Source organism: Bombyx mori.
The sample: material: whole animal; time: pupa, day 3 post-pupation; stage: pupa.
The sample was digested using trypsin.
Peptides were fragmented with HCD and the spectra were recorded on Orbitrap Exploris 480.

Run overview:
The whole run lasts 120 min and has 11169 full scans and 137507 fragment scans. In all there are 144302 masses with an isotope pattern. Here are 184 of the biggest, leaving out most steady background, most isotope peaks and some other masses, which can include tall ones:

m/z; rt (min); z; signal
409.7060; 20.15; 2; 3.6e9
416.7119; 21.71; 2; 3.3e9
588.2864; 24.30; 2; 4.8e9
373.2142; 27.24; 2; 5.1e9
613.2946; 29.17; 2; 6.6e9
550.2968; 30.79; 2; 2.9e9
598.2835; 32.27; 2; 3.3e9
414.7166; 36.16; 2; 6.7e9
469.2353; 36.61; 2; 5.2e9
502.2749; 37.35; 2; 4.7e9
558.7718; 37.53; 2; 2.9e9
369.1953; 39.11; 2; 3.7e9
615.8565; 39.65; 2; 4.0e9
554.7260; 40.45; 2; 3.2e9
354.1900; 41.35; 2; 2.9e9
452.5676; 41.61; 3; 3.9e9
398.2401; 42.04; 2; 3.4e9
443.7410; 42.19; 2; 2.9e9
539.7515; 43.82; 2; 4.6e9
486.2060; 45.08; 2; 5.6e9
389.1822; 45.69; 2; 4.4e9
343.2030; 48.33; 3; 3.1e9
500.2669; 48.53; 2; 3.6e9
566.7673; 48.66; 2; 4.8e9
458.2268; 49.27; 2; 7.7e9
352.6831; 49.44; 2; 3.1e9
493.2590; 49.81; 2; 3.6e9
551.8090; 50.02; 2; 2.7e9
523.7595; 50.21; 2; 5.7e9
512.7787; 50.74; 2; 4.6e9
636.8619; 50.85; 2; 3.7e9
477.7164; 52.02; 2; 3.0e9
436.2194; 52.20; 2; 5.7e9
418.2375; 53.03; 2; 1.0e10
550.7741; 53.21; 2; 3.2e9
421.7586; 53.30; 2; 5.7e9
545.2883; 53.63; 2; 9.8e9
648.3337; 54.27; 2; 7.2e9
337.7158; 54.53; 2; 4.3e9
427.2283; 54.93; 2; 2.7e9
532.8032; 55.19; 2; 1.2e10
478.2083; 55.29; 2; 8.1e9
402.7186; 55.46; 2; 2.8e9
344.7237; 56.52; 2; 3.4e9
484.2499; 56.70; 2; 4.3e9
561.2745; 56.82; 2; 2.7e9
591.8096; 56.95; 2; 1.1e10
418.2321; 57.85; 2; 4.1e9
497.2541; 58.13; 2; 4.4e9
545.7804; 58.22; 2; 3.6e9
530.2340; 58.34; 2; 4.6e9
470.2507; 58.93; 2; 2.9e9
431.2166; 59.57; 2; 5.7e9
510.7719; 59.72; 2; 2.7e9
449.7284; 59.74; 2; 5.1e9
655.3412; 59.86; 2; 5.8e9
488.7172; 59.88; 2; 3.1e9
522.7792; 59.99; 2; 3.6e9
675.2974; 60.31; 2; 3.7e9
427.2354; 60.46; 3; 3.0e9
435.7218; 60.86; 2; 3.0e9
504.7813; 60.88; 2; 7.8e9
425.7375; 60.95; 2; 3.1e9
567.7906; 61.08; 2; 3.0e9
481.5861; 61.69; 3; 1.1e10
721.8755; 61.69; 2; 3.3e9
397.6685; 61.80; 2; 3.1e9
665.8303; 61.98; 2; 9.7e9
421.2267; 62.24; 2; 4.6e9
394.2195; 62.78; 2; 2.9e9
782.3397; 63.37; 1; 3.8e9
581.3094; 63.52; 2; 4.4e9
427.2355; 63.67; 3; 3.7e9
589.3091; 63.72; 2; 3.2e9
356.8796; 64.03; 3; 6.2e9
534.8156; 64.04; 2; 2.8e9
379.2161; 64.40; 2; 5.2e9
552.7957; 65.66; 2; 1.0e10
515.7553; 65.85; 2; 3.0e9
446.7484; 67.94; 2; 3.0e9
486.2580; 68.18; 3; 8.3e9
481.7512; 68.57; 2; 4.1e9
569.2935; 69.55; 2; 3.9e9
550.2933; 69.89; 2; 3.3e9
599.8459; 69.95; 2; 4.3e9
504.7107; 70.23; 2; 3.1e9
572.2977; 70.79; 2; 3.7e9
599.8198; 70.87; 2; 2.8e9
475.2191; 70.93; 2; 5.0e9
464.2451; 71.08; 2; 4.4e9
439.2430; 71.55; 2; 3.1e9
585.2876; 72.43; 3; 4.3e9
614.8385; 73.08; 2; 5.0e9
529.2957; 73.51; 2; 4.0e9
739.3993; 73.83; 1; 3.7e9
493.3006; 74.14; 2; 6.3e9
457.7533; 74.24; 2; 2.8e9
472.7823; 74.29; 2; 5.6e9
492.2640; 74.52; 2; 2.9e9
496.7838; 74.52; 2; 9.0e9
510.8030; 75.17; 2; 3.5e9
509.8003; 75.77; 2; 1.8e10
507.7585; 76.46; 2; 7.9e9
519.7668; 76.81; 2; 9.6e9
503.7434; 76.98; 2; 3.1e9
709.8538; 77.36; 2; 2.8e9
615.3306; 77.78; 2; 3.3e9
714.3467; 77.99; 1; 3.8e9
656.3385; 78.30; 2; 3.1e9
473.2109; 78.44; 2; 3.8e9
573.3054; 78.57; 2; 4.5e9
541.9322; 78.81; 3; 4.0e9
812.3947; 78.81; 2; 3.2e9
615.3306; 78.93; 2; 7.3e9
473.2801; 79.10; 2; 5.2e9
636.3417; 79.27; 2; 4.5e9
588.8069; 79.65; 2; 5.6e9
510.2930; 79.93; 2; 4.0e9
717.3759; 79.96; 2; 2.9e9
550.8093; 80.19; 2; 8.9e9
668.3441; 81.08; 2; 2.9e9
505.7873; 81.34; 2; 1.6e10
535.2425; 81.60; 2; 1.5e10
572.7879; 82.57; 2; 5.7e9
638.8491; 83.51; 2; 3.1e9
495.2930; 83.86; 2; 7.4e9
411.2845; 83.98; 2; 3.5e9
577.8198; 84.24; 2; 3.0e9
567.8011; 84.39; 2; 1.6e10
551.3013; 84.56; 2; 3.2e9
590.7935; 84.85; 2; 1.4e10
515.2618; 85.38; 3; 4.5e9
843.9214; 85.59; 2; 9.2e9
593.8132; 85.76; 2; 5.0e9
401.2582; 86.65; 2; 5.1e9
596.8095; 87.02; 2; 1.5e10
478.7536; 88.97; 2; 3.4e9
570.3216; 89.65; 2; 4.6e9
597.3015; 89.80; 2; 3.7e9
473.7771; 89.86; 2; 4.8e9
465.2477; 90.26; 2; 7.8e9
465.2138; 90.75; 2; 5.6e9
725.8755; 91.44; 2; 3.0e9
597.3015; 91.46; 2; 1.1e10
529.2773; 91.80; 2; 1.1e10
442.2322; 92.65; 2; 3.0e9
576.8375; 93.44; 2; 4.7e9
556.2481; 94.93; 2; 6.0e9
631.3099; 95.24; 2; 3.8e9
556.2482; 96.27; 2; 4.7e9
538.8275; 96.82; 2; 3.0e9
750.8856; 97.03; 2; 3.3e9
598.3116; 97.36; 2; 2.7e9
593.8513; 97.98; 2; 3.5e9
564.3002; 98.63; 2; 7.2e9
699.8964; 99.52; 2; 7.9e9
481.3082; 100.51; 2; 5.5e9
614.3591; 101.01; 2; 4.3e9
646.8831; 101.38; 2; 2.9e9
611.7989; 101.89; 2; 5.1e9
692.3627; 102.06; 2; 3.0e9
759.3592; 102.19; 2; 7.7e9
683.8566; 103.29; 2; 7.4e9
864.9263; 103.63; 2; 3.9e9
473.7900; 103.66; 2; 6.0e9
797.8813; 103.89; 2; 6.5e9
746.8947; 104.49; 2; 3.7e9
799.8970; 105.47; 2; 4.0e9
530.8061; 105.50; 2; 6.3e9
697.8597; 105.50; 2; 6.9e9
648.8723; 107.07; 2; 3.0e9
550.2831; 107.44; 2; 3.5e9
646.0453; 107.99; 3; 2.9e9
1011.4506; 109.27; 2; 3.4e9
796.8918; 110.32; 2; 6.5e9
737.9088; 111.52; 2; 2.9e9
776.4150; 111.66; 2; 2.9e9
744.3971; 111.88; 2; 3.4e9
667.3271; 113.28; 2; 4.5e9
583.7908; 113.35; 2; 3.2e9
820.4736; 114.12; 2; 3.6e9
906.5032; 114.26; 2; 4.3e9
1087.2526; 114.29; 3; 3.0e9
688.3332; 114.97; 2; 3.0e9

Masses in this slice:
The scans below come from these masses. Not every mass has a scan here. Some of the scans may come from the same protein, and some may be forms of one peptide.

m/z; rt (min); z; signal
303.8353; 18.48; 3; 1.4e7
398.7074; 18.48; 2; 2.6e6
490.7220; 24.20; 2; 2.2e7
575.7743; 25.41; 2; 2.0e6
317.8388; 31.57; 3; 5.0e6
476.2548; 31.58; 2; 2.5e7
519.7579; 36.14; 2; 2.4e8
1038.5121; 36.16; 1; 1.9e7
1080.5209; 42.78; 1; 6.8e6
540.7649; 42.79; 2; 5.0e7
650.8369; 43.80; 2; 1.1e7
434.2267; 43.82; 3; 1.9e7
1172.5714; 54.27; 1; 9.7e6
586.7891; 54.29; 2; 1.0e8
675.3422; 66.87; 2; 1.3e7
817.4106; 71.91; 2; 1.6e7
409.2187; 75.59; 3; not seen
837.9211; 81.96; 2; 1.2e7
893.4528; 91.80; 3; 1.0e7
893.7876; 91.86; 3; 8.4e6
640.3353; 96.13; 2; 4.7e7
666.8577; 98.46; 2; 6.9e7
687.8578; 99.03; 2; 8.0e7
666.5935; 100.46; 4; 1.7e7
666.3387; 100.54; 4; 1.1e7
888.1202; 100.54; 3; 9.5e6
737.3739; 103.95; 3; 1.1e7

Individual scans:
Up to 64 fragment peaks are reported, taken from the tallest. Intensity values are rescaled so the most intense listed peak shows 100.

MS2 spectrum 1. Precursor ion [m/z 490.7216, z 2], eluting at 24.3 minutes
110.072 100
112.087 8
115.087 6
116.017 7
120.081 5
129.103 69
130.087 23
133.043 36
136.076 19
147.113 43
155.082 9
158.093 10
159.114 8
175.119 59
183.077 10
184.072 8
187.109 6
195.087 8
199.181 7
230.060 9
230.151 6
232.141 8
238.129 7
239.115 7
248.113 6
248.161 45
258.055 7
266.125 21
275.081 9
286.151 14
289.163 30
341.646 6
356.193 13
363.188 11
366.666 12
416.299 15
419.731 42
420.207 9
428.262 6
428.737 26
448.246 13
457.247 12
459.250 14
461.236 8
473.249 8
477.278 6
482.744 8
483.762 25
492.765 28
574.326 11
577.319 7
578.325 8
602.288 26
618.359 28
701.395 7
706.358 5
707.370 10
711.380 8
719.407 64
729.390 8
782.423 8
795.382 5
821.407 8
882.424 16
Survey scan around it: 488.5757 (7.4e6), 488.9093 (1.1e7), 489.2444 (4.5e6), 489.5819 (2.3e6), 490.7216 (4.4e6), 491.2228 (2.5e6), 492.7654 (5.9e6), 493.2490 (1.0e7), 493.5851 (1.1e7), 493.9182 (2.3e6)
Marked peaks: 129.103 -> y1-18, 130.087 -> y1-17, 133.043 -> a1, 147.113 -> y1, 230.151 -> y2-18, 248.161 -> y2, 258.055 -> b2-17, 275.081 -> b2, 289.163 -> y5(2+), 363.188 -> y3, 459.250 -> y4-17, 577.319 -> y5, 706.358 -> y6
Candidate sequences:
1. C[+57.0215]NETLDTK (high)
Source protein: Myosin heavy chain, muscle (A0A8R2LWM4)

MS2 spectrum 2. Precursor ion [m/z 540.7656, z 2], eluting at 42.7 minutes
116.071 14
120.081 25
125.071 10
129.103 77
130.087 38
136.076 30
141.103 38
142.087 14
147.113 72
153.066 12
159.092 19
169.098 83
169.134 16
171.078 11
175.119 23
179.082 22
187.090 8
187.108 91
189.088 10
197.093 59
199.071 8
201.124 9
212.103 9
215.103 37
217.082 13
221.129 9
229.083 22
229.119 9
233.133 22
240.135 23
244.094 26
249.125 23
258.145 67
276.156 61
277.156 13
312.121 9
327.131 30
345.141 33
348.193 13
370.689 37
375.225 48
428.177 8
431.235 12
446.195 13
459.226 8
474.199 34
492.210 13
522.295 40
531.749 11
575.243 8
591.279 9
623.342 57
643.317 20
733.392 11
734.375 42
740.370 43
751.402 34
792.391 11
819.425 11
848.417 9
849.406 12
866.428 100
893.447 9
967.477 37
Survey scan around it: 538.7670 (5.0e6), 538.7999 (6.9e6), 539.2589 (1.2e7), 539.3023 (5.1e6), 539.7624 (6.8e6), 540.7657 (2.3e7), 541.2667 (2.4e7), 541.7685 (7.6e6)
Marked peaks: 120.081 -> imm(F), 129.103 -> y1-18, 130.087 -> y1-17, 147.113 -> y1, 187.108 -> a2, 189.088 -> int. TD-28, 197.093 -> b2-18, 199.071 -> int. TD-18, 201.124 -> int. VE-28, 215.103 -> b2, 217.082 -> int. TD, 221.129 -> int. TF-28, 229.119 -> int. VE, 244.094 -> int. DQ, 249.125 -> int. TF, 258.145 -> y2-18, 276.156 -> y2, 312.121 -> b3-18, 327.131 -> int. TDQ-18, 345.141 -> int. TDQ, 348.193 -> int. TFV, 375.225 -> y3, 492.210 -> int. DQTF, 522.295 -> y4, 623.342 -> y5, 733.392 -> y6-18, 734.375 -> y6-17, 751.402 -> y6, 848.417 -> y7-18, 849.406 -> y7-17, 866.428 -> y7, 967.477 -> y8
Candidate sequences:
1. [+42.0106]-ATDQTFVEK (fairly high)
Source protein: Myosin heavy chain, muscle (A0A8R2LWM4)

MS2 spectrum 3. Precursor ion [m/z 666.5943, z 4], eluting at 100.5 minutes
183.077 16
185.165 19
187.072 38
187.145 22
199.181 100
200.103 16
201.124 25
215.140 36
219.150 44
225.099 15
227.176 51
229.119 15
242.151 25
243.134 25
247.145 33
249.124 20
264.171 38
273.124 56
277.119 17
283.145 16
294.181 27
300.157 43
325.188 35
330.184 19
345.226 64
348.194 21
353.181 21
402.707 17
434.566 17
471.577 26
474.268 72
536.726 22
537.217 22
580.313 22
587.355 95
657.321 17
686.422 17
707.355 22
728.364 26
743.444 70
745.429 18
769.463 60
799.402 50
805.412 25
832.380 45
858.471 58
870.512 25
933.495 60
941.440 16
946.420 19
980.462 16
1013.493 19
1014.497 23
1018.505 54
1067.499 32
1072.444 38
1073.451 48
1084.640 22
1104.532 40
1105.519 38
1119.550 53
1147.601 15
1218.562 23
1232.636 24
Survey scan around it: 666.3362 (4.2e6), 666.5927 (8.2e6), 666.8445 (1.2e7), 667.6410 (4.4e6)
Marked peaks: 183.077 -> b2-17, 200.103 -> b2, 242.151 -> int. AGL, 294.181 -> y5(2+), 300.157 -> int. LEG, 345.226 -> y3, 353.181 -> b4-17, 402.707 -> b8-18(2+), 474.268 -> y4, 580.313 -> b6-18, 587.355 -> y5, 686.422 -> y6, 707.355 -> b13-17(2+), 743.444 -> y7, 858.471 -> y8, 980.462 -> b18-17(2+), 1018.505 -> y9, 1119.550 -> y10, 1147.601 -> b11-18, 1232.636 -> y11
Candidate sequences:
1. QAGLIDSHLVMHQLTC[+57.0215]N[+0.9840]GVLEGIR with an M+1 precursor (fairly high)
Source protein: Myosin heavy chain, muscle (A0A8R2LWM4)

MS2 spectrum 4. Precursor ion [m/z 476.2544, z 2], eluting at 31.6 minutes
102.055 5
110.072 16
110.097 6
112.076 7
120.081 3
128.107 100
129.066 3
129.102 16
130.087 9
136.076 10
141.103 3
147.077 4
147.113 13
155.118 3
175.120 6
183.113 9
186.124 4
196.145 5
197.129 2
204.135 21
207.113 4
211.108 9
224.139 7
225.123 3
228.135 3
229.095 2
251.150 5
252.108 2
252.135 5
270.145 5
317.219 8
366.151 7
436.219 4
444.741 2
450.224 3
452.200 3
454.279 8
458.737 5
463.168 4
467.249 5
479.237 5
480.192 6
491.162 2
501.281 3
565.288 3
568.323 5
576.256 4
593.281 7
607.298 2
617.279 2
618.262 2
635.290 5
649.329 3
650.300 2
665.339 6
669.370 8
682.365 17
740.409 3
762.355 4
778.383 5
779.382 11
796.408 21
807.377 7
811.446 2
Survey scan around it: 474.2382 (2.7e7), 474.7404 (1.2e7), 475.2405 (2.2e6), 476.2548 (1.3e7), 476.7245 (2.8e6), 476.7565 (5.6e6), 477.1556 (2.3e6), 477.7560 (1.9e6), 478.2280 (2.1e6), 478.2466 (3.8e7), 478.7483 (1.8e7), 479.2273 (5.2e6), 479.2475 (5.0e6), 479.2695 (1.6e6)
Marked peaks: 110.072 -> imm(H), 128.107 -> a1, 129.102 -> y1-18, 130.087 -> y1-17, 147.113 -> y1, 186.124 -> y2-18, 204.135 -> y2, 229.095 -> int. NN, 251.150 -> int. HL, 252.108 -> int. NH, 252.135 -> b2-18, 270.145 -> b2, 317.219 -> y3, 366.151 -> int. NNH, 454.279 -> y4, 467.249 -> prec-18(2+), 479.237 -> int. NNHL, 480.192 -> int. NNNH, 568.323 -> y5, 607.298 -> a5, 617.279 -> b5-18, 618.262 -> b5-17, 635.290 -> b5, 665.339 -> y6-17, 682.365 -> y6, 779.382 -> y7-17, 796.408 -> y7
Candidate sequences:
1. [+42.0106]-LNNNHLGK (fairly high)
Source protein: Myosin heavy chain, muscle (A0A8R2LWM4)

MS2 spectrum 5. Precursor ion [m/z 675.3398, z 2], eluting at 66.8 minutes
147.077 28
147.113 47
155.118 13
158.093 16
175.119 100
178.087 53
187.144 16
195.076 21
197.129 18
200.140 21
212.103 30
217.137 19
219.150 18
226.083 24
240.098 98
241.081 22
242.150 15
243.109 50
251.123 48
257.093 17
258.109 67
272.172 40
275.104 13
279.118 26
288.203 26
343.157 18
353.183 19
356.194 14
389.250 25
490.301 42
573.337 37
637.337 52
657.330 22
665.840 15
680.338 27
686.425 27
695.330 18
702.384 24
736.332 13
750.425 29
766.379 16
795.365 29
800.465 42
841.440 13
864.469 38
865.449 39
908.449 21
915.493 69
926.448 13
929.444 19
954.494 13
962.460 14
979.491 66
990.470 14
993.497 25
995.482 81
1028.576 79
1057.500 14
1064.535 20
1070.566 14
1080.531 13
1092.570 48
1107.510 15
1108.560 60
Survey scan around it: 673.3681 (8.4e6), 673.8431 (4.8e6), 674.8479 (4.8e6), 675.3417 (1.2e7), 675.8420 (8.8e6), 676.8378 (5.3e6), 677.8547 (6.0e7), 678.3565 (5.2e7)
Marked peaks: 158.093 -> y1-17, 175.119 -> y1, 240.098 -> b2-18, 241.081 -> b2-17, 258.109 -> b2, 288.203 -> y2, 353.183 -> b3-18, 389.250 -> y3, 490.301 -> y4, 573.337 -> y5-64, 637.337 -> y5, 686.425 -> y6-64, 695.330 -> b6-18, 750.425 -> y6, 800.465 -> y7-64, 864.469 -> y7, 915.493 -> y8-64, 962.460 -> y8-17, 979.491 -> y8, 1028.576 -> y9-64, 1092.570 -> y9
Candidate sequences:
1. EQLN[+0.9840]NLM[+15.9949]TTLR (low)
2. EQLNN[+0.9840]LM[+15.9949]TTLR (low)
The site of the modification is ambiguous.
Source protein: Myosin heavy chain, muscle (A0A8R2LWM4)

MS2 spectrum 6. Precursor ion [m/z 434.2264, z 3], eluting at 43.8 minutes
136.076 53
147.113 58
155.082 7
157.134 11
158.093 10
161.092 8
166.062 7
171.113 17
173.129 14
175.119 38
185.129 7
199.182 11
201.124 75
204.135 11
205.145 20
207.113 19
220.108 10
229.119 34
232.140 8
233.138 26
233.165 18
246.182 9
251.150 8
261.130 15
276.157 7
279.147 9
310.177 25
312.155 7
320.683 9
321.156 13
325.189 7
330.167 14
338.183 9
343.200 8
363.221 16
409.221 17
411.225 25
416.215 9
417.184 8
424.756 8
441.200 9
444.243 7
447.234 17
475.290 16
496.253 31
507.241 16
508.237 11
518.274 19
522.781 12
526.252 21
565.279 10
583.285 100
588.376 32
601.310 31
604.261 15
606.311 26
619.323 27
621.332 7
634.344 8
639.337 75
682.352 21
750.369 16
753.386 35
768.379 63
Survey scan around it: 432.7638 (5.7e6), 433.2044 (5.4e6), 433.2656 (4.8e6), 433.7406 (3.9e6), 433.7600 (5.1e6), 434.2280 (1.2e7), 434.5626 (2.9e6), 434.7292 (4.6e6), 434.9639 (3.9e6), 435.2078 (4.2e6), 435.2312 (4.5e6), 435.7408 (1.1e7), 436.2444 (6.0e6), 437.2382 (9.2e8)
Marked peaks: 136.076 -> imm(Y), 158.093 -> y1-17, 175.119 -> y1, 321.156 -> y2-17, 338.183 -> y2, 409.221 -> y3, 447.234 -> b5, 496.253 -> y4, 518.274 -> b6, 565.279 -> y5-18, 583.285 -> y5, 601.310 -> b7-18, 619.323 -> b7, 682.352 -> y6
Candidate sequences:
1. KGGGFATVSSAYR (high)
Source protein: Myosin heavy chain, muscle (A0A8R2LWM4)

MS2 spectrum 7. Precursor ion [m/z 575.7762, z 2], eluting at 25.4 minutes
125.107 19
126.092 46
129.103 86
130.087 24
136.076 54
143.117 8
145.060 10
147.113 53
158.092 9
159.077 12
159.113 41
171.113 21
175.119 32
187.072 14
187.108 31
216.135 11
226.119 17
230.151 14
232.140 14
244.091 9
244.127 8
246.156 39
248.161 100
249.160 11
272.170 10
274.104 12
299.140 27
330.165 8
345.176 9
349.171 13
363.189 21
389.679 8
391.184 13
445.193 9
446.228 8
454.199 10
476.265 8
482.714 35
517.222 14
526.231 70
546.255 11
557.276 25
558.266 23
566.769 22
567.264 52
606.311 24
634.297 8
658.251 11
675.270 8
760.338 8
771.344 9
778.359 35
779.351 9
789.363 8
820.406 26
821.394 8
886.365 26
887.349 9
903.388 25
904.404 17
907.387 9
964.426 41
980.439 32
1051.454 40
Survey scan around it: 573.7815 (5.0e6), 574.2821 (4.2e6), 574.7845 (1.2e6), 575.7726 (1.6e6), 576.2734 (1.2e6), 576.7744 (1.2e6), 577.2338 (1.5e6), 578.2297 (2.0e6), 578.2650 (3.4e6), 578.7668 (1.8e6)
Relative to scan 1, the neutral mass is about 170.11 Da heavier. The peaks in common include scan 1's y1, y2 and y3.
Marked peaks: 129.103 -> y1-18, 130.087 -> y1-17, 143.117 -> a1, 147.113 -> y1, 171.113 -> b1, 230.151 -> y2-18, 248.161 -> y2, 330.165 -> int. TLD, 345.176 -> y3-18, 363.189 -> y3, 566.769 -> prec-18(2+), 567.264 -> prec-17(2+), 658.251 -> b5-17, 820.406 -> y7, 886.365 -> b7-17, 903.388 -> b7, 980.439 -> y8
Candidate sequences:
1. [+42.0106]-KC[+57.0215]NETLDTK (fairly high)
Source protein: Myosin heavy chain, muscle (A0A8R2LWM4)

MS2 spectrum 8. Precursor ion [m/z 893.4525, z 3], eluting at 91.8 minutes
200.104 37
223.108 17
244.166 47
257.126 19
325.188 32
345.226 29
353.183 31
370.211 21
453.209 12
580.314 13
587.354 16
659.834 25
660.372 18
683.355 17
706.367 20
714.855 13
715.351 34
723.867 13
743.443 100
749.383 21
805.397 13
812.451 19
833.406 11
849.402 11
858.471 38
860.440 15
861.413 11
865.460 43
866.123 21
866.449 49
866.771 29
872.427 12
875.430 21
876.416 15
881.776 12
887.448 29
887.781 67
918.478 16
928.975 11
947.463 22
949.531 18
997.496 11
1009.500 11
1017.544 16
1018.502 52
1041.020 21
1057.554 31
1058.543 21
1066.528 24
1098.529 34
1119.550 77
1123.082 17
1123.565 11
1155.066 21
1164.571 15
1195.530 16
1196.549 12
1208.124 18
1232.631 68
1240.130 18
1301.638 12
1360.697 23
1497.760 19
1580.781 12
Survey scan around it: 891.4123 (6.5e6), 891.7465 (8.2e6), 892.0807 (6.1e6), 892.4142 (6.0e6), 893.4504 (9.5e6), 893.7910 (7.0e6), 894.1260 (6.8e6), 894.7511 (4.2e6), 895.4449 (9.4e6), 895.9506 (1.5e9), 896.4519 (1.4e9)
Marked peaks: 200.104 -> b2, 257.126 -> b3, 345.226 -> y3, 353.183 -> b4-17, 370.211 -> b4, 453.209 -> int. IDSH, 580.314 -> b6-18, 587.354 -> y5, 659.834 -> b12(2+), 714.855 -> b13-18(2+), 715.351 -> b13-17(2+), 723.867 -> b13(2+), 743.443 -> y7, 749.383 -> y13(2+), 858.471 -> y8, 872.427 -> y15(2+), 887.448 -> prec-18(3+), 887.781 -> prec-17(3+), 918.478 -> b9-17, 928.975 -> y16(2+), 997.496 -> y17(2+), 1017.544 -> b10-17, 1018.502 -> y9, 1041.020 -> y18(2+), 1066.528 -> y19-64(2+), 1098.529 -> y19(2+), 1119.550 -> y10, 1123.082 -> y20-64(2+), 1155.066 -> y20(2+), 1164.571 -> b11-17, 1208.124 -> y22-64(2+), 1232.631 -> y11, 1240.130 -> y22(2+), 1301.638 -> b12-17, 1360.697 -> y12, 1497.760 -> y13, 1580.781 -> y14-64
Candidate sequences:
1. QAGLIDSHLVM[+15.9949]HQLTC[+57.0215]N[+0.9840]GVLEGIR (high)
Source protein: Myosin heavy chain, muscle (A0A8R2LWM4)

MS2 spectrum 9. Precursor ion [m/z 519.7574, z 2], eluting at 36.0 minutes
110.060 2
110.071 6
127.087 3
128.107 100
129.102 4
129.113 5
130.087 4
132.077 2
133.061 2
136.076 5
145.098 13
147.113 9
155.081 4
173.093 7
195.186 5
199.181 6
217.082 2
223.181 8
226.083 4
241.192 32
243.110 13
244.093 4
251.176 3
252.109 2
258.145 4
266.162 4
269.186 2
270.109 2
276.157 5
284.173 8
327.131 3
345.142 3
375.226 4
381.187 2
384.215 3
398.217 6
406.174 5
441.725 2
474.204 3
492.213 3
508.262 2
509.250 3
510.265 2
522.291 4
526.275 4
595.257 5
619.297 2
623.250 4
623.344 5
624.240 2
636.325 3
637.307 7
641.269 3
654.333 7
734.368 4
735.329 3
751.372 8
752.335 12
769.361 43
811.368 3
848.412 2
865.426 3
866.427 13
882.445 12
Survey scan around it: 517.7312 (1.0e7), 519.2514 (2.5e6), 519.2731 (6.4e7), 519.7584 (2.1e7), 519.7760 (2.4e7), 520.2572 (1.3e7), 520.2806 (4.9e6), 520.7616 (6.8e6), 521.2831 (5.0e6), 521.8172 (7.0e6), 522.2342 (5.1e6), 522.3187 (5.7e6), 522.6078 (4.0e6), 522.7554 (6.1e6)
Relative to scan 2, this peptide measures about 42.02 Da lighter. Recurring here: that scan's y1, y2, y3, y4, y5 and y7. Moved by the same mass: that scan's b2 to 173.093.
Marked peaks: 129.102 -> y1-18, 130.087 -> y1-17, 145.098 -> a2, 147.113 -> y1, 155.081 -> b2-18, 173.093 -> b2, 258.145 -> y2-18, 270.109 -> b3-18, 276.157 -> y2, 375.226 -> y3, 522.291 -> y4, 623.344 -> y5, 734.368 -> y6-17, 848.412 -> y7-18, 866.427 -> y7
Candidate sequences:
1. ATDQTFVEK (high)
Source protein: Myosin heavy chain, muscle (A0A8R2LWM4)

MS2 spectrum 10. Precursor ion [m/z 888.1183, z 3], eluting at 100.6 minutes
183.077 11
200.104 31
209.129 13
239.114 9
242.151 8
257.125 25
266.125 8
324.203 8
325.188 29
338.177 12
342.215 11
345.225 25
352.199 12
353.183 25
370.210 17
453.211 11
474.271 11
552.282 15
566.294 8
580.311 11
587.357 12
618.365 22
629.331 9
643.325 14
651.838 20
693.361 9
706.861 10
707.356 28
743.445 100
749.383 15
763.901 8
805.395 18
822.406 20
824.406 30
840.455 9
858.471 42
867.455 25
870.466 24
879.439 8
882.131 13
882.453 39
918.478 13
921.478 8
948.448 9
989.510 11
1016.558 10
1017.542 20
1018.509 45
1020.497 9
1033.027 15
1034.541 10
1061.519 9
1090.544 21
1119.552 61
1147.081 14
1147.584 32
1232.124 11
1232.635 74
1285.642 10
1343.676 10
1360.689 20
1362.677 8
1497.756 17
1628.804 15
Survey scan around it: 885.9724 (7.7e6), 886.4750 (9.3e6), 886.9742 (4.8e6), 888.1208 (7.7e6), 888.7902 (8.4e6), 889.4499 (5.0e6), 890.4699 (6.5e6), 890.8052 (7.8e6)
Compared with scan 8, the neutral mass is about 16.00 Da lighter. The peaks in common include scan 8's y7, y8, y9, y10, y11, y12, y13 and y13(2+). Shifted by that mass, divided by the ion's charge: scan 8's b12(2+) to 651.838, y17(2+) to 989.510, y18(2+) to 1033.027, y19(2+) to 1090.544, y20(2+) to 1147.081.
Marked peaks: 183.077 -> b2-17, 200.104 -> b2, 239.114 -> b3-18, 242.151 -> int. QL, 257.125 -> b3, 266.125 -> int. HQ, 342.215 -> a4, 345.225 -> y3, 352.199 -> b4-18, 353.183 -> b4-17, 370.210 -> b4, 453.211 -> int. IDSH, 474.271 -> y4, 580.311 -> b6-18, 587.357 -> y5, 643.325 -> b12-17(2+), 651.838 -> b12(2+), 706.861 -> b13-18(2+), 707.356 -> b13-17(2+), 743.445 -> y7, 749.383 -> y13(2+), 763.901 -> b14-17(2+), 805.395 -> b8-17, 822.406 -> b8, 840.455 -> y8-18, 858.471 -> y8, 882.131 -> prec-18(3+), 882.453 -> prec-17(3+), 918.478 -> b9-17, 989.510 -> y17(2+), 1016.558 -> b10-18, 1017.542 -> b10-17, 1018.509 -> y9, 1033.027 -> y18(2+), 1090.544 -> y19(2+), 1119.552 -> y10, 1147.081 -> y20(2+), 1147.584 -> b11-18, 1232.124 -> y22(2+), 1232.635 -> y11, 1285.642 -> b12-17, 1343.676 -> y12-17, 1360.689 -> y12, 1497.756 -> y13, 1628.804 -> y14
Candidate sequences:
1. QAGLIDSHLVMHQLTC[+57.0215]N[+0.9840]GVLEGIR (high)
Source protein: Myosin heavy chain, muscle (A0A8R2LWM4)

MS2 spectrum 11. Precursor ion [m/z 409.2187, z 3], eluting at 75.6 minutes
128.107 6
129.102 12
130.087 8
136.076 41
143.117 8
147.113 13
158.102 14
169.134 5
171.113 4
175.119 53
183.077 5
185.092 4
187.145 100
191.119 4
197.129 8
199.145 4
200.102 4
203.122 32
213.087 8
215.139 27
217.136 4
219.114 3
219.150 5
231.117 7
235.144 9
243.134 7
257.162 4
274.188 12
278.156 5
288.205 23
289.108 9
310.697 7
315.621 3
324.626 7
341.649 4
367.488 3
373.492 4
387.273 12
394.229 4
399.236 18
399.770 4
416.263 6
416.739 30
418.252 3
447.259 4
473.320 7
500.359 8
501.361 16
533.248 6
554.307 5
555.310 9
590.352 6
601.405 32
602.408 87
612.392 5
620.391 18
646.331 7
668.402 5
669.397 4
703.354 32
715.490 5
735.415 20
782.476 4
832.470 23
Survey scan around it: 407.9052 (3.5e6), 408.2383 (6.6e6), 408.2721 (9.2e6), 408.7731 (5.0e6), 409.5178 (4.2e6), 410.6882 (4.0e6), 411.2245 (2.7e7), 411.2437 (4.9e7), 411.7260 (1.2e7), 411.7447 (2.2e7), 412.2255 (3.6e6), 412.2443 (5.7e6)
Marked peaks: 136.076 -> imm(Y), 175.119 -> y1, 203.122 -> a2, 231.117 -> b2, 288.205 -> y2, 310.697 -> y4(2+), 416.739 -> y6(2+), 473.320 -> y3, 620.391 -> y4, 735.415 -> y5, 832.470 -> y6
Candidate sequences:
1. MVYPDFK[+57.0215]LR (fairly high)
Source protein: Myosin heavy chain, muscle (A0A8R2LWM4)

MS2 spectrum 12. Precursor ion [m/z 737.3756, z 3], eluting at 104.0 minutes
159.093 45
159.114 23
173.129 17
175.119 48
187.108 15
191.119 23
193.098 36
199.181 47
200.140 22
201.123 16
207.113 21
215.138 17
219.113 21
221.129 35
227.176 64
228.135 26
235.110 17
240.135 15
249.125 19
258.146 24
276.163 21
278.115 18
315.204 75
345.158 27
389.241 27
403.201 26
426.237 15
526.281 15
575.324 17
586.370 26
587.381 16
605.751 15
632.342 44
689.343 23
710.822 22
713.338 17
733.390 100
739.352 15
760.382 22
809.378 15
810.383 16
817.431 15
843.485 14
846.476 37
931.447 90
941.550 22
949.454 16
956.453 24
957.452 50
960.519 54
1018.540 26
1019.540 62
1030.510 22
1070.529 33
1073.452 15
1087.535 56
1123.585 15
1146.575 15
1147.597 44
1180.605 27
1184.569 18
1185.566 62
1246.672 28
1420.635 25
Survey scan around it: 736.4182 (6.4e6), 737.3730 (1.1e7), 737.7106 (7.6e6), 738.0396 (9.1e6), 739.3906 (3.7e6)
Marked peaks: 159.093 -> imm(W), 191.119 -> a2, 219.113 -> b2, 258.146 -> y2-18, 345.158 -> int. TGW, 389.241 -> y3, 526.281 -> b5, 575.324 -> y4, 632.342 -> y5, 689.343 -> b6, 733.390 -> y6, 760.382 -> b7, 846.476 -> y7, 931.447 -> b9, 960.519 -> y8, 1030.510 -> b10, 1087.535 -> b11, 1123.585 -> y9, 1180.605 -> y10
Candidate sequences:
1. FAIGHYAGNVGYNITGWLEK (high)
Source protein: Myosin heavy chain, muscle (A0A8R2LWM4)

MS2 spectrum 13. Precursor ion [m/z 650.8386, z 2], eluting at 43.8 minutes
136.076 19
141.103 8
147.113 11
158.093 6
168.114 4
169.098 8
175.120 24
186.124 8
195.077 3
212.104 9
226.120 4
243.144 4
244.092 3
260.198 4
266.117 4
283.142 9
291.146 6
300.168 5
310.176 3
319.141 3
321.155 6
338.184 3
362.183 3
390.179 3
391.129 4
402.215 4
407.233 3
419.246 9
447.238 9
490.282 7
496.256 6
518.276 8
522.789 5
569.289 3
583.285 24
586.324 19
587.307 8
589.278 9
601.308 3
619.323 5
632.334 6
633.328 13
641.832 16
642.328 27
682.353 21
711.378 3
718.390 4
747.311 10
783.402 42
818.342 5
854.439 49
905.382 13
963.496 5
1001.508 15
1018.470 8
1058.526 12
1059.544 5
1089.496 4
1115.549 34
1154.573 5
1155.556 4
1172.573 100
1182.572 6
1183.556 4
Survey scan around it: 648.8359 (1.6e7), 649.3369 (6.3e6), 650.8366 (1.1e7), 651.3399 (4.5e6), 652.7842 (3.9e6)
The same neutral mass as scan 6, in a different charge state and at about the same time. The peaks in common include that scan's b5, b6, b7, y1, y2, y4, y5 and y6.
Marked peaks: 136.076 -> imm(Y), 158.093 -> y1-17, 168.114 -> b2-18, 169.098 -> b2-17, 175.120 -> y1, 186.124 -> b2, 226.120 -> b3-17, 243.144 -> b3, 283.142 -> b4-17, 300.168 -> b4, 319.141 -> int. GGGF, 321.155 -> y2-17, 338.184 -> y2, 447.238 -> b5, 490.282 -> a6, 496.256 -> y4, 518.276 -> b6, 583.285 -> y5, 601.308 -> b7-18, 619.323 -> b7, 641.832 -> prec-18(2+), 642.328 -> prec-17(2+), 682.353 -> y6, 718.390 -> b8, 783.402 -> y7, 854.439 -> y8, 963.496 -> b11, 1001.508 -> y9, 1058.526 -> y10, 1115.549 -> y11, 1154.573 -> y12-18, 1155.556 -> y12-17, 1172.573 -> y12
Candidate sequences:
1. KGGGFATVSSAYR (high)
Source protein: Myosin heavy chain, muscle (A0A8R2LWM4)

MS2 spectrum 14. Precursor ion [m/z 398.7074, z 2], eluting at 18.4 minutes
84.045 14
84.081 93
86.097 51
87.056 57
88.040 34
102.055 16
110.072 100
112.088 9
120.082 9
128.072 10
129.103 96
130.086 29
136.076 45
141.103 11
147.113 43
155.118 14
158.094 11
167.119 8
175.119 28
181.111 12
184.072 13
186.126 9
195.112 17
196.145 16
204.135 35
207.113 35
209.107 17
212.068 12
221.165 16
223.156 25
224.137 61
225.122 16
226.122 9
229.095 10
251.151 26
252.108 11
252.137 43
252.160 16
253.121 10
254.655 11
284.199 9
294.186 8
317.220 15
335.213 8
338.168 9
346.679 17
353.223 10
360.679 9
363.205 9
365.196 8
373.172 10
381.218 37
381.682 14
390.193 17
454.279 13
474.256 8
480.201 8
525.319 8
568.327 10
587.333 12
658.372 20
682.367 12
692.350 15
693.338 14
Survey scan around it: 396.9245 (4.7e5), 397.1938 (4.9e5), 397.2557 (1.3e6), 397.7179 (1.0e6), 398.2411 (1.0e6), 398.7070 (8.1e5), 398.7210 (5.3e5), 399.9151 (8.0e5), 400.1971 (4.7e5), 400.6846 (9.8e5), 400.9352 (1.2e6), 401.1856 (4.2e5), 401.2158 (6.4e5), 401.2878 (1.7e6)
Relative to scan 4, this peptide measures about 155.09 Da lighter. The peaks in common include scan 4's y1, y2, y3, y4, y5 and y6. Moved by the same mass: that scan's b5 to 480.201 (b4 here).
Marked peaks: 84.081 -> imm(K-17), 86.097 -> imm(L/I), 87.056 -> a1, 110.072 -> imm(H), 129.103 -> y1-18, 130.086 -> y1-17, 147.113 -> y1, 186.126 -> y2-18, 204.135 -> y2, 212.068 -> b2-17, 229.095 -> b2, 317.220 -> y3, 365.196 -> int. NHL, 390.193 -> prec-17(2+), 454.279 -> y4, 480.201 -> b4, 568.327 -> y5, 682.367 -> y6
Candidate sequences:
1. NNNHLGK (high)
Source protein: Myosin heavy chain, muscle (A0A8R2LWM4)

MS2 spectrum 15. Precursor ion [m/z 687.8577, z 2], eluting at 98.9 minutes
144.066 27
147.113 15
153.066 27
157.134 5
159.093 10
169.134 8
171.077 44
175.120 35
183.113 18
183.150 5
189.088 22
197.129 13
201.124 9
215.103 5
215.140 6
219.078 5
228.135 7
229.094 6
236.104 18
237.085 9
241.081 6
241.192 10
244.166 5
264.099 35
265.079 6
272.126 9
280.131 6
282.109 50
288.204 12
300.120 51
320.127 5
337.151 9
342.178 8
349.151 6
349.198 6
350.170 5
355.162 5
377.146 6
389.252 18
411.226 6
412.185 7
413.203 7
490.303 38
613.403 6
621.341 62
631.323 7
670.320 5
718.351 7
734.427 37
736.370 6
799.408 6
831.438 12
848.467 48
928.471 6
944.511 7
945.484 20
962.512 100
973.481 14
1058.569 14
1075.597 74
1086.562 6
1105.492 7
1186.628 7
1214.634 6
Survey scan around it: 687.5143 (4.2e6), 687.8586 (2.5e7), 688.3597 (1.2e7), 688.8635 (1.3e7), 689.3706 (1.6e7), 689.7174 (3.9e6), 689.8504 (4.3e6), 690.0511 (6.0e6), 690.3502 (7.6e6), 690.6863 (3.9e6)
Marked peaks: 144.066 -> a1, 175.120 -> y1, 197.129 -> int. TL-18, 215.140 -> int. TL, 228.135 -> int. LN, 229.094 -> int. NN, 272.126 -> a2, 282.109 -> b2-18, 288.204 -> y2, 300.120 -> b2, 342.178 -> int. LNN, 389.252 -> y3, 413.203 -> b3, 490.303 -> y4, 621.341 -> y5, 734.427 -> y6, 736.370 -> b6-18, 831.438 -> y7-17, 848.467 -> y7, 945.484 -> y8-17, 962.512 -> y8, 1058.569 -> y9-17, 1075.597 -> y9, 1186.628 -> y10-17
Candidate sequences:
1. [+42.0106]-EQLNNLMTTLR (fairly high)
Source protein: Myosin heavy chain, muscle (A0A8R2LWM4)

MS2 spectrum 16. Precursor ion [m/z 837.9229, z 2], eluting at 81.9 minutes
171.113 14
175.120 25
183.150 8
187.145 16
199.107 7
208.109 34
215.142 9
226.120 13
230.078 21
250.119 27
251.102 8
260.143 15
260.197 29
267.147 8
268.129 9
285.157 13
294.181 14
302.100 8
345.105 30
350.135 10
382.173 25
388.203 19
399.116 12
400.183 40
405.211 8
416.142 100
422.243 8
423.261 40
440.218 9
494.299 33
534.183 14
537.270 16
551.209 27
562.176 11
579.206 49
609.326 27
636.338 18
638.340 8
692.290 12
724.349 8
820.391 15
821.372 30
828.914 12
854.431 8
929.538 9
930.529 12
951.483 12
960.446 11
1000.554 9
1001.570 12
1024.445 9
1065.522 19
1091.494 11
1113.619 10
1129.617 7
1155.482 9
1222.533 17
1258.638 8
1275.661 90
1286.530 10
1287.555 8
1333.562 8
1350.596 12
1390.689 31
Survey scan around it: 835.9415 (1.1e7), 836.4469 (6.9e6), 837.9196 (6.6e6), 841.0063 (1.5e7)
Marked peaks: 267.147 -> b2-18, 268.129 -> b2-17, 285.157 -> b2, 294.181 -> y2, 382.173 -> b3-18, 400.183 -> b3, 405.211 -> y3-17, 422.243 -> y3, 440.218 -> int. DPLN, 537.270 -> y4, 636.338 -> y5, 638.340 -> y11(2+), 821.372 -> b7-18, 828.914 -> prec-18(2+), 951.483 -> y8, 1065.522 -> y9, 1258.638 -> y11-17, 1275.661 -> y11, 1390.689 -> y12
Candidate sequences:
1. [+42.0106]-NKDPLNDTVVDQFK (medium)
2. NK[+42.0106]DPLNDTVVDQFK (very low)
The site of the modification is ambiguous.
Source protein: Myosin heavy chain, muscle (A0A8R2LWM4)

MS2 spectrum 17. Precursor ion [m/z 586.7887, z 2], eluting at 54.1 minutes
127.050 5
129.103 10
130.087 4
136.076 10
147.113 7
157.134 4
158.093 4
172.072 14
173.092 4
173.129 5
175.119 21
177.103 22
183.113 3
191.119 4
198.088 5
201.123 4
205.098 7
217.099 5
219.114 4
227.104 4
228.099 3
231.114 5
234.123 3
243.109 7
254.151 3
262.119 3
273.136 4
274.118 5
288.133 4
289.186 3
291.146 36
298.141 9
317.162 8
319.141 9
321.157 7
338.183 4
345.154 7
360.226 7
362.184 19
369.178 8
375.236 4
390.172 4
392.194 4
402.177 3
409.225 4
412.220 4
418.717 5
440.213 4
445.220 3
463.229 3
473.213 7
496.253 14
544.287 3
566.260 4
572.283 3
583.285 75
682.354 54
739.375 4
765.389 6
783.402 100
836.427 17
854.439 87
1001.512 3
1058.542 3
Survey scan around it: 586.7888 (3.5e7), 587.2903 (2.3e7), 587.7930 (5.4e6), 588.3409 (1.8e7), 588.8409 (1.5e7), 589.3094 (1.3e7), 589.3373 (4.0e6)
Compared with scan 6, the neutral mass is about 128.09 Da lighter. Recurring here: that scan's y1, y2, y3, y4, y5 and y6. Moved by the same mass: that scan's b5 to 319.141 (b4 here).
Marked peaks: 136.076 -> imm(Y), 158.093 -> y1-17, 172.072 -> b3, 173.092 -> int. AT, 173.129 -> int. TV-28, 175.119 -> y1, 177.103 -> int. GF-28, 183.113 -> int. TV-18, 191.119 -> int. FA-28, 201.123 -> int. TV, 205.098 -> int. GF, 219.114 -> int. FA, 262.119 -> int. GGF, 291.146 -> a4, 319.141 -> b4, 321.157 -> y2-17, 338.183 -> y2, 392.194 -> y3-17, 409.225 -> y3, 418.717 -> y8-18(2+), 473.213 -> b6-18, 496.253 -> y4, 566.260 -> y5-17, 572.283 -> b7-18, 583.285 -> y5, 682.354 -> y6, 765.389 -> y7-18, 783.402 -> y7, 836.427 -> y8-18, 854.439 -> y8, 1001.512 -> y9
Candidate sequences:
1. GGGFATVSSAYR (high)
Source protein: Myosin heavy chain, muscle (A0A8R2LWM4)

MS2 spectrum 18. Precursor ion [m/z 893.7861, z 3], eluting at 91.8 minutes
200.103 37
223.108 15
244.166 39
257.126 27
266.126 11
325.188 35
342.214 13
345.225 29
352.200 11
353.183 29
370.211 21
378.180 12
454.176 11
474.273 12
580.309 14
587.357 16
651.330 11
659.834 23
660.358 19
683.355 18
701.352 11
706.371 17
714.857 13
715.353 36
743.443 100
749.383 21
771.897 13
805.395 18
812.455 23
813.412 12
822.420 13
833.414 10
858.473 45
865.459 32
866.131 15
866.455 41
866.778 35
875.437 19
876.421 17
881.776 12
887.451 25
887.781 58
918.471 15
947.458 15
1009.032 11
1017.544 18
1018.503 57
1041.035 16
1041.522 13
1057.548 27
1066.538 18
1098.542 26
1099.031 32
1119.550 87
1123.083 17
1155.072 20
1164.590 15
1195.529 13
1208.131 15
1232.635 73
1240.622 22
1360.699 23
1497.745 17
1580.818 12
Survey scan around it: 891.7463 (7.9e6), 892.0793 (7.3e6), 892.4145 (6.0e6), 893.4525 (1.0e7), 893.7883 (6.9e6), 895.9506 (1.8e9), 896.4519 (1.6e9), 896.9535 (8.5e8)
Marked peaks: 200.103 -> b2, 257.126 -> b3, 266.126 -> int. HQ, 342.214 -> a4, 345.225 -> y3, 352.200 -> b4-18, 353.183 -> b4-17, 370.211 -> b4, 474.273 -> y4, 580.309 -> b6-18, 587.357 -> y5, 651.330 -> b12-17(2+), 659.834 -> b12(2+), 714.857 -> b13-18(2+), 715.353 -> b13-17(2+), 743.443 -> y7, 749.383 -> y13(2+), 771.897 -> b14-17(2+), 805.395 -> b8-17, 822.420 -> b8, 858.473 -> y8, 887.451 -> prec-18(3+), 887.781 -> prec-17(3+), 918.471 -> b9-17, 1017.544 -> b10-17, 1018.503 -> y9, 1041.035 -> y18(2+), 1066.538 -> y19-64(2+), 1098.542 -> y19(2+), 1119.550 -> y10, 1123.083 -> y20-64(2+), 1155.072 -> y20(2+), 1164.590 -> b11-17, 1232.635 -> y11, 1360.699 -> y12, 1497.745 -> y13
Candidate sequences:
1. QAGLIDSHLVM[+15.9949]HQLTC[+57.0215]N[+0.9840]GVLEGIR with an M+1 precursor (fairly high)
Source protein: Myosin heavy chain, muscle (A0A8R2LWM4)

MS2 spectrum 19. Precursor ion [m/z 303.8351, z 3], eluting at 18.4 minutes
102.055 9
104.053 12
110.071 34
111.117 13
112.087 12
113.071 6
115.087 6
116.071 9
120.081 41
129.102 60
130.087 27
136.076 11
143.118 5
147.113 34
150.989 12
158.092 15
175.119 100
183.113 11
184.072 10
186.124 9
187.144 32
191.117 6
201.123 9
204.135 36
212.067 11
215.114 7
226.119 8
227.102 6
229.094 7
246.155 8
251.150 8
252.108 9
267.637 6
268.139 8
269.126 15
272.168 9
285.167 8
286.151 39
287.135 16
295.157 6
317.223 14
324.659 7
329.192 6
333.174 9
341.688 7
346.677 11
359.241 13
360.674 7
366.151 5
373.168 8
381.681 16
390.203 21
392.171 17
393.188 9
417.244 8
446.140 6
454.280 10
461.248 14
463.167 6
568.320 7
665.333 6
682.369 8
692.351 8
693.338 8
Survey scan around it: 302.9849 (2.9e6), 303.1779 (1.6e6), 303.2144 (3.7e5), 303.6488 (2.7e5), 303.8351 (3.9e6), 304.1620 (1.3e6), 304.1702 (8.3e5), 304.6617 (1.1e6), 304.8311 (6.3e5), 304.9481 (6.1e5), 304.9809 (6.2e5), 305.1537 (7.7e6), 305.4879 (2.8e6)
Relative to scan 4, the neutral mass is about 42.01 Da lighter. The peaks in common include that scan's y1, y2, y3, y4, y5 and y6.
Marked peaks: 110.071 -> imm(H), 129.102 -> y1-18, 130.087 -> y1-17, 147.113 -> y1, 186.124 -> y2-18, 204.135 -> y2, 317.223 -> y3, 333.174 -> y6-17(2+), 341.688 -> y6(2+), 366.151 -> int. NNH, 390.203 -> y7-17(2+), 454.280 -> y4, 568.320 -> y5, 665.333 -> y6-17, 682.369 -> y6
Candidate sequences:
1. LNNNHLGK (high)
Source protein: Myosin heavy chain, muscle (A0A8R2LWM4)

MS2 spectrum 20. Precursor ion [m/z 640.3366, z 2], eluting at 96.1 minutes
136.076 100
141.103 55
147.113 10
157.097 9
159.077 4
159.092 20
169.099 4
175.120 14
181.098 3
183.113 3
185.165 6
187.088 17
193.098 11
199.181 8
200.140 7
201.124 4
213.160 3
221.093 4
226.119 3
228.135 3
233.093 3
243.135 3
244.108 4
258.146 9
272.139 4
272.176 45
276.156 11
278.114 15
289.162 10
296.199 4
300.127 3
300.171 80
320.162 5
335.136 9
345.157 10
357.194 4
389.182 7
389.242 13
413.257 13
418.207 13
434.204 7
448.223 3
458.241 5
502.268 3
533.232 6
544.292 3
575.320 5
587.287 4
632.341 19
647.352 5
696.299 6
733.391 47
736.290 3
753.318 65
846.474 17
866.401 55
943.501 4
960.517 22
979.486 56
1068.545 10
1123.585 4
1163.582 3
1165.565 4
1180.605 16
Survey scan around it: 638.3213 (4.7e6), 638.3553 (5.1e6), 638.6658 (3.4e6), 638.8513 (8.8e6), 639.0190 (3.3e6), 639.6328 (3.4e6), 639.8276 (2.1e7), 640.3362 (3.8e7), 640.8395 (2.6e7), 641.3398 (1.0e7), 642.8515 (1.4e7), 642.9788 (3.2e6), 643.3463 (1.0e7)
Relative to scan 12, the neutral mass is about 930.45 Da lighter. Shared peaks include scan 12's y3, y4, y5, y6, y7, y8, y9 and y10.
Marked peaks: 136.076 -> imm(Y), 147.113 -> y1, 157.097 -> b2, 159.092 -> imm(W), 258.146 -> y2-18, 276.156 -> y2, 320.162 -> b3, 335.136 -> int. GYN, 345.157 -> int. TGW, 357.194 -> int. GWL, 389.242 -> y3, 434.204 -> b4, 448.223 -> int. GYNI, 458.241 -> int. ITGW, 575.320 -> y4, 632.341 -> y5, 733.391 -> y6, 846.474 -> y7, 943.501 -> y8-17, 960.517 -> y8, 1123.585 -> y9, 1163.582 -> y10-17, 1180.605 -> y10
Candidate sequences:
1. VGYNITGWLEK (high)
Source protein: Myosin heavy chain, muscle (A0A8R2LWM4)

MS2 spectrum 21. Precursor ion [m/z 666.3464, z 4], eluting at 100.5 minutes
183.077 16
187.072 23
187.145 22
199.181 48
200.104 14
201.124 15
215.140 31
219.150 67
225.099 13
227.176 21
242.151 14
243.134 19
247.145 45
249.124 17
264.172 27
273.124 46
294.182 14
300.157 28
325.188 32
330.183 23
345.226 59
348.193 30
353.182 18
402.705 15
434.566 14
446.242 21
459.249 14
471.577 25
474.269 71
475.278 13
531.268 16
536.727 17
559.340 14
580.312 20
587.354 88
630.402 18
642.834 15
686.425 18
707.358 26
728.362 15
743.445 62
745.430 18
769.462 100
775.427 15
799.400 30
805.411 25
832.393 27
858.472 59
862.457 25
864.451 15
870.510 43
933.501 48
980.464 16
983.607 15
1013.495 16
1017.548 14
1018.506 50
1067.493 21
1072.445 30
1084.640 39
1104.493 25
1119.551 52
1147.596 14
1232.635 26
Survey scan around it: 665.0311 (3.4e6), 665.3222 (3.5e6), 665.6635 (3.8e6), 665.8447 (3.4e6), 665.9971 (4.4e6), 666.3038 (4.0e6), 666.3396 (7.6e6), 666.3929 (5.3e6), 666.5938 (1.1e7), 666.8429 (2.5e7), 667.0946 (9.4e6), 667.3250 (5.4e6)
Same neutral mass as scan 10, at another charge and at about the same time. Recurring here: scan 10's y3, y4, y5, y7, y8, y9, y10 and y11.
Marked peaks: 183.077 -> b2-17, 200.104 -> b2, 242.151 -> int. AGL, 294.182 -> y5(2+), 300.157 -> int. LEG, 345.226 -> y3, 353.182 -> b4-17, 402.705 -> b8-18(2+), 459.249 -> b9-18(2+), 474.269 -> y4, 580.312 -> b6-18, 587.354 -> y5, 642.834 -> b12-18(2+), 686.425 -> y6, 707.358 -> b13-17(2+), 743.445 -> y7, 858.472 -> y8, 980.464 -> b18-17(2+), 1017.548 -> b10-17, 1018.506 -> y9, 1119.551 -> y10, 1147.596 -> b11-18, 1232.635 -> y11
Candidate sequences:
1. QAGLIDSHLVMHQLTC[+57.0215]N[+0.9840]GVLEGIR (fairly high)
Source protein: Myosin heavy chain, muscle (A0A8R2LWM4)

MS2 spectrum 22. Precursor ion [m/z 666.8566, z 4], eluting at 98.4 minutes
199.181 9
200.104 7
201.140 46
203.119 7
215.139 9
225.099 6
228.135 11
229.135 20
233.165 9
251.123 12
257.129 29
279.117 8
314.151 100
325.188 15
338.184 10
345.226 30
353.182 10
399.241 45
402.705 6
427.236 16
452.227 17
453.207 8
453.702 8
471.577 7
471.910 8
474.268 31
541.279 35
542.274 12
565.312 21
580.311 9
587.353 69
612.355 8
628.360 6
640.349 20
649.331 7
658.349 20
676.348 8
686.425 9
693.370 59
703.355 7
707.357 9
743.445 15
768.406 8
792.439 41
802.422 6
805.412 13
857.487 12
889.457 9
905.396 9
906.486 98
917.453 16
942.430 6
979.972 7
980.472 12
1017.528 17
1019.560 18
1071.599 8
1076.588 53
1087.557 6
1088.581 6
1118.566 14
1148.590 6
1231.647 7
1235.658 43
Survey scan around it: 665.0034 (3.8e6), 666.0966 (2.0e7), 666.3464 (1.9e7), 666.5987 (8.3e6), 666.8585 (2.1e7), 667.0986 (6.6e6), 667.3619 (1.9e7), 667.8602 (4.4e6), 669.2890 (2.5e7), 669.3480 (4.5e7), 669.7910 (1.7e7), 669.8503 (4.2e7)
Marked peaks: 200.104 -> b2, 257.129 -> b3, 338.184 -> int. SHL, 345.226 -> y3, 353.182 -> b4-17, 402.705 -> b8-18(2+), 474.268 -> y4, 580.311 -> b6-18, 587.353 -> y5, 686.425 -> y6, 707.357 -> b13-17(2+), 743.445 -> y7, 802.422 -> y21(3+), 857.487 -> y8, 979.972 -> b18-17(2+), 980.472 -> b18-17(2+) isotope, 1017.528 -> y9, 1118.566 -> y10, 1148.590 -> b11-17, 1231.647 -> y11
Candidate sequences:
1. QAGLIDSHLVMHQLTC[+57.0215]NGVLEGIR with an M+3 precursor (fairly high)
Source protein: Myosin heavy chain, muscle (A0A8R2LWM4)

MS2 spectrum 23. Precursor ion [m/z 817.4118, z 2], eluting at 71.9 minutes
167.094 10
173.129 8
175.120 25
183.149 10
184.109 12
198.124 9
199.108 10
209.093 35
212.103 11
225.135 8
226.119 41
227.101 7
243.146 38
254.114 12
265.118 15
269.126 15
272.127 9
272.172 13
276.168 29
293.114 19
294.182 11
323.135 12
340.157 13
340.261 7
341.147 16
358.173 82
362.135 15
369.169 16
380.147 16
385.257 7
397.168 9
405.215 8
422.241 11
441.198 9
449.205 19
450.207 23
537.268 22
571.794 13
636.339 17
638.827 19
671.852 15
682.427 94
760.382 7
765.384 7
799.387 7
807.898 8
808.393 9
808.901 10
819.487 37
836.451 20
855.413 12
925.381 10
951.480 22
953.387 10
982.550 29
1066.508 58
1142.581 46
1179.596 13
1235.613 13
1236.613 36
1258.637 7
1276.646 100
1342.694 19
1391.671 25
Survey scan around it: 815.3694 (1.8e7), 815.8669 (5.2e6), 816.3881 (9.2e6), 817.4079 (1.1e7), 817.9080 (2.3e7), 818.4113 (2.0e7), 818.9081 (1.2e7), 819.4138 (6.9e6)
Marked peaks: 225.135 -> b2-18, 226.119 -> b2-17, 243.146 -> b2, 294.182 -> y2, 341.147 -> b3-17, 358.173 -> b3, 405.215 -> y3-17, 422.241 -> y3, 441.198 -> int. DPLN[+0.9840], 450.207 -> b8(2+), 537.268 -> y4, 636.339 -> y5, 638.827 -> y11(2+), 760.382 -> y13(2+), 808.901 -> prec-17(2+), 836.451 -> y7, 951.480 -> y8, 1066.508 -> y9, 1179.596 -> y10, 1258.637 -> y11-18, 1276.646 -> y11, 1391.671 -> y12
Candidate sequences:
1. NKDPLN[+0.9840]DTVVDQFK (high)
Source protein: Myosin heavy chain, muscle (A0A8R2LWM4)

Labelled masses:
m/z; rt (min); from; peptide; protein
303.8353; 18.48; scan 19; LNNNHLGK; Myosin heavy chain, muscle (A0A8R2LWM4)
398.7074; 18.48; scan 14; NNNHLGK; Myosin heavy chain, muscle (A0A8R2LWM4)
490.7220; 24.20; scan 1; C[+57.0215]NETLDTK; Myosin heavy chain, muscle (A0A8R2LWM4)
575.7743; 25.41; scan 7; [+42.0106]-KC[+57.0215]NETLDTK; Myosin heavy chain, muscle (A0A8R2LWM4)
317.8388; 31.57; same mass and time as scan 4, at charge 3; [+42.0106]-LNNNHLGK; Myosin heavy chain, muscle (A0A8R2LWM4)
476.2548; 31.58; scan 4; [+42.0106]-LNNNHLGK; Myosin heavy chain, muscle (A0A8R2LWM4)
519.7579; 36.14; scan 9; ATDQTFVEK; Myosin heavy chain, muscle (A0A8R2LWM4)
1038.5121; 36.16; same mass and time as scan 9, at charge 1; ATDQTFVEK; Myosin heavy chain, muscle (A0A8R2LWM4)
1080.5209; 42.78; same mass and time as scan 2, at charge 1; [+42.0106]-ATDQTFVEK; Myosin heavy chain, muscle (A0A8R2LWM4)
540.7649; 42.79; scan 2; [+42.0106]-ATDQTFVEK; Myosin heavy chain, muscle (A0A8R2LWM4)
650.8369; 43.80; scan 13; KGGGFATVSSAYR; Myosin heavy chain, muscle (A0A8R2LWM4)
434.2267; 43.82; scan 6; KGGGFATVSSAYR; Myosin heavy chain, muscle (A0A8R2LWM4)
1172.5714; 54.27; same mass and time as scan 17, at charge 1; GGGFATVSSAYR; Myosin heavy chain, muscle (A0A8R2LWM4)
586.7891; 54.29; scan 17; GGGFATVSSAYR; Myosin heavy chain, muscle (A0A8R2LWM4)
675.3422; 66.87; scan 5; EQLN[+0.9840]NLM[+15.9949]TTLR (site uncertain); Myosin heavy chain, muscle (A0A8R2LWM4)
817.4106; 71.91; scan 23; NKDPLN[+0.9840]DTVVDQFK; Myosin heavy chain, muscle (A0A8R2LWM4)
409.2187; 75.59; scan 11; MVYPDFK[+57.0215]LR; Myosin heavy chain, muscle (A0A8R2LWM4)
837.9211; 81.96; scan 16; [+42.0106]-NKDPLNDTVVDQFK (site uncertain); Myosin heavy chain, muscle (A0A8R2LWM4)
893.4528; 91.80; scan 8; QAGLIDSHLVM[+15.9949]HQLTC[+57.0215]N[+0.9840]GVLEGIR; Myosin heavy chain, muscle (A0A8R2LWM4)
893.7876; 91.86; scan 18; QAGLIDSHLVM[+15.9949]HQLTC[+57.0215]N[+0.9840]GVLEGIR with an M+1 precursor; Myosin heavy chain, muscle (A0A8R2LWM4)
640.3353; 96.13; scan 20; VGYNITGWLEK; Myosin heavy chain, muscle (A0A8R2LWM4)
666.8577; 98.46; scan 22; QAGLIDSHLVMHQLTC[+57.0215]NGVLEGIR with an M+3 precursor; Myosin heavy chain, muscle (A0A8R2LWM4)
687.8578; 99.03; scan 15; [+42.0106]-EQLNNLMTTLR; Myosin heavy chain, muscle (A0A8R2LWM4)
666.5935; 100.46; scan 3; QAGLIDSHLVMHQLTC[+57.0215]N[+0.9840]GVLEGIR with an M+1 precursor; Myosin heavy chain, muscle (A0A8R2LWM4)
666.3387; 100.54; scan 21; QAGLIDSHLVMHQLTC[+57.0215]N[+0.9840]GVLEGIR; Myosin heavy chain, muscle (A0A8R2LWM4)
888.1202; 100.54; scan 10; QAGLIDSHLVMHQLTC[+57.0215]N[+0.9840]GVLEGIR; Myosin heavy chain, muscle (A0A8R2LWM4)
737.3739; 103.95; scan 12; FAIGHYAGNVGYNITGWLEK; Myosin heavy chain, muscle (A0A8R2LWM4)

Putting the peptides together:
- Scans 1, 2, 3, 4, 5, 6, 7, 8, 9, 10, 11, 12, 13, 14, 15, 16, 17, 18, 19, 20, 21, 22 and 23: 13 peptides of Myosin heavy chain, muscle (A0A8R2LWM4). These scans cover residues 442-450, 543-559, 578-611, 645-668, 685-708 and 718-726 of its 1965 residues.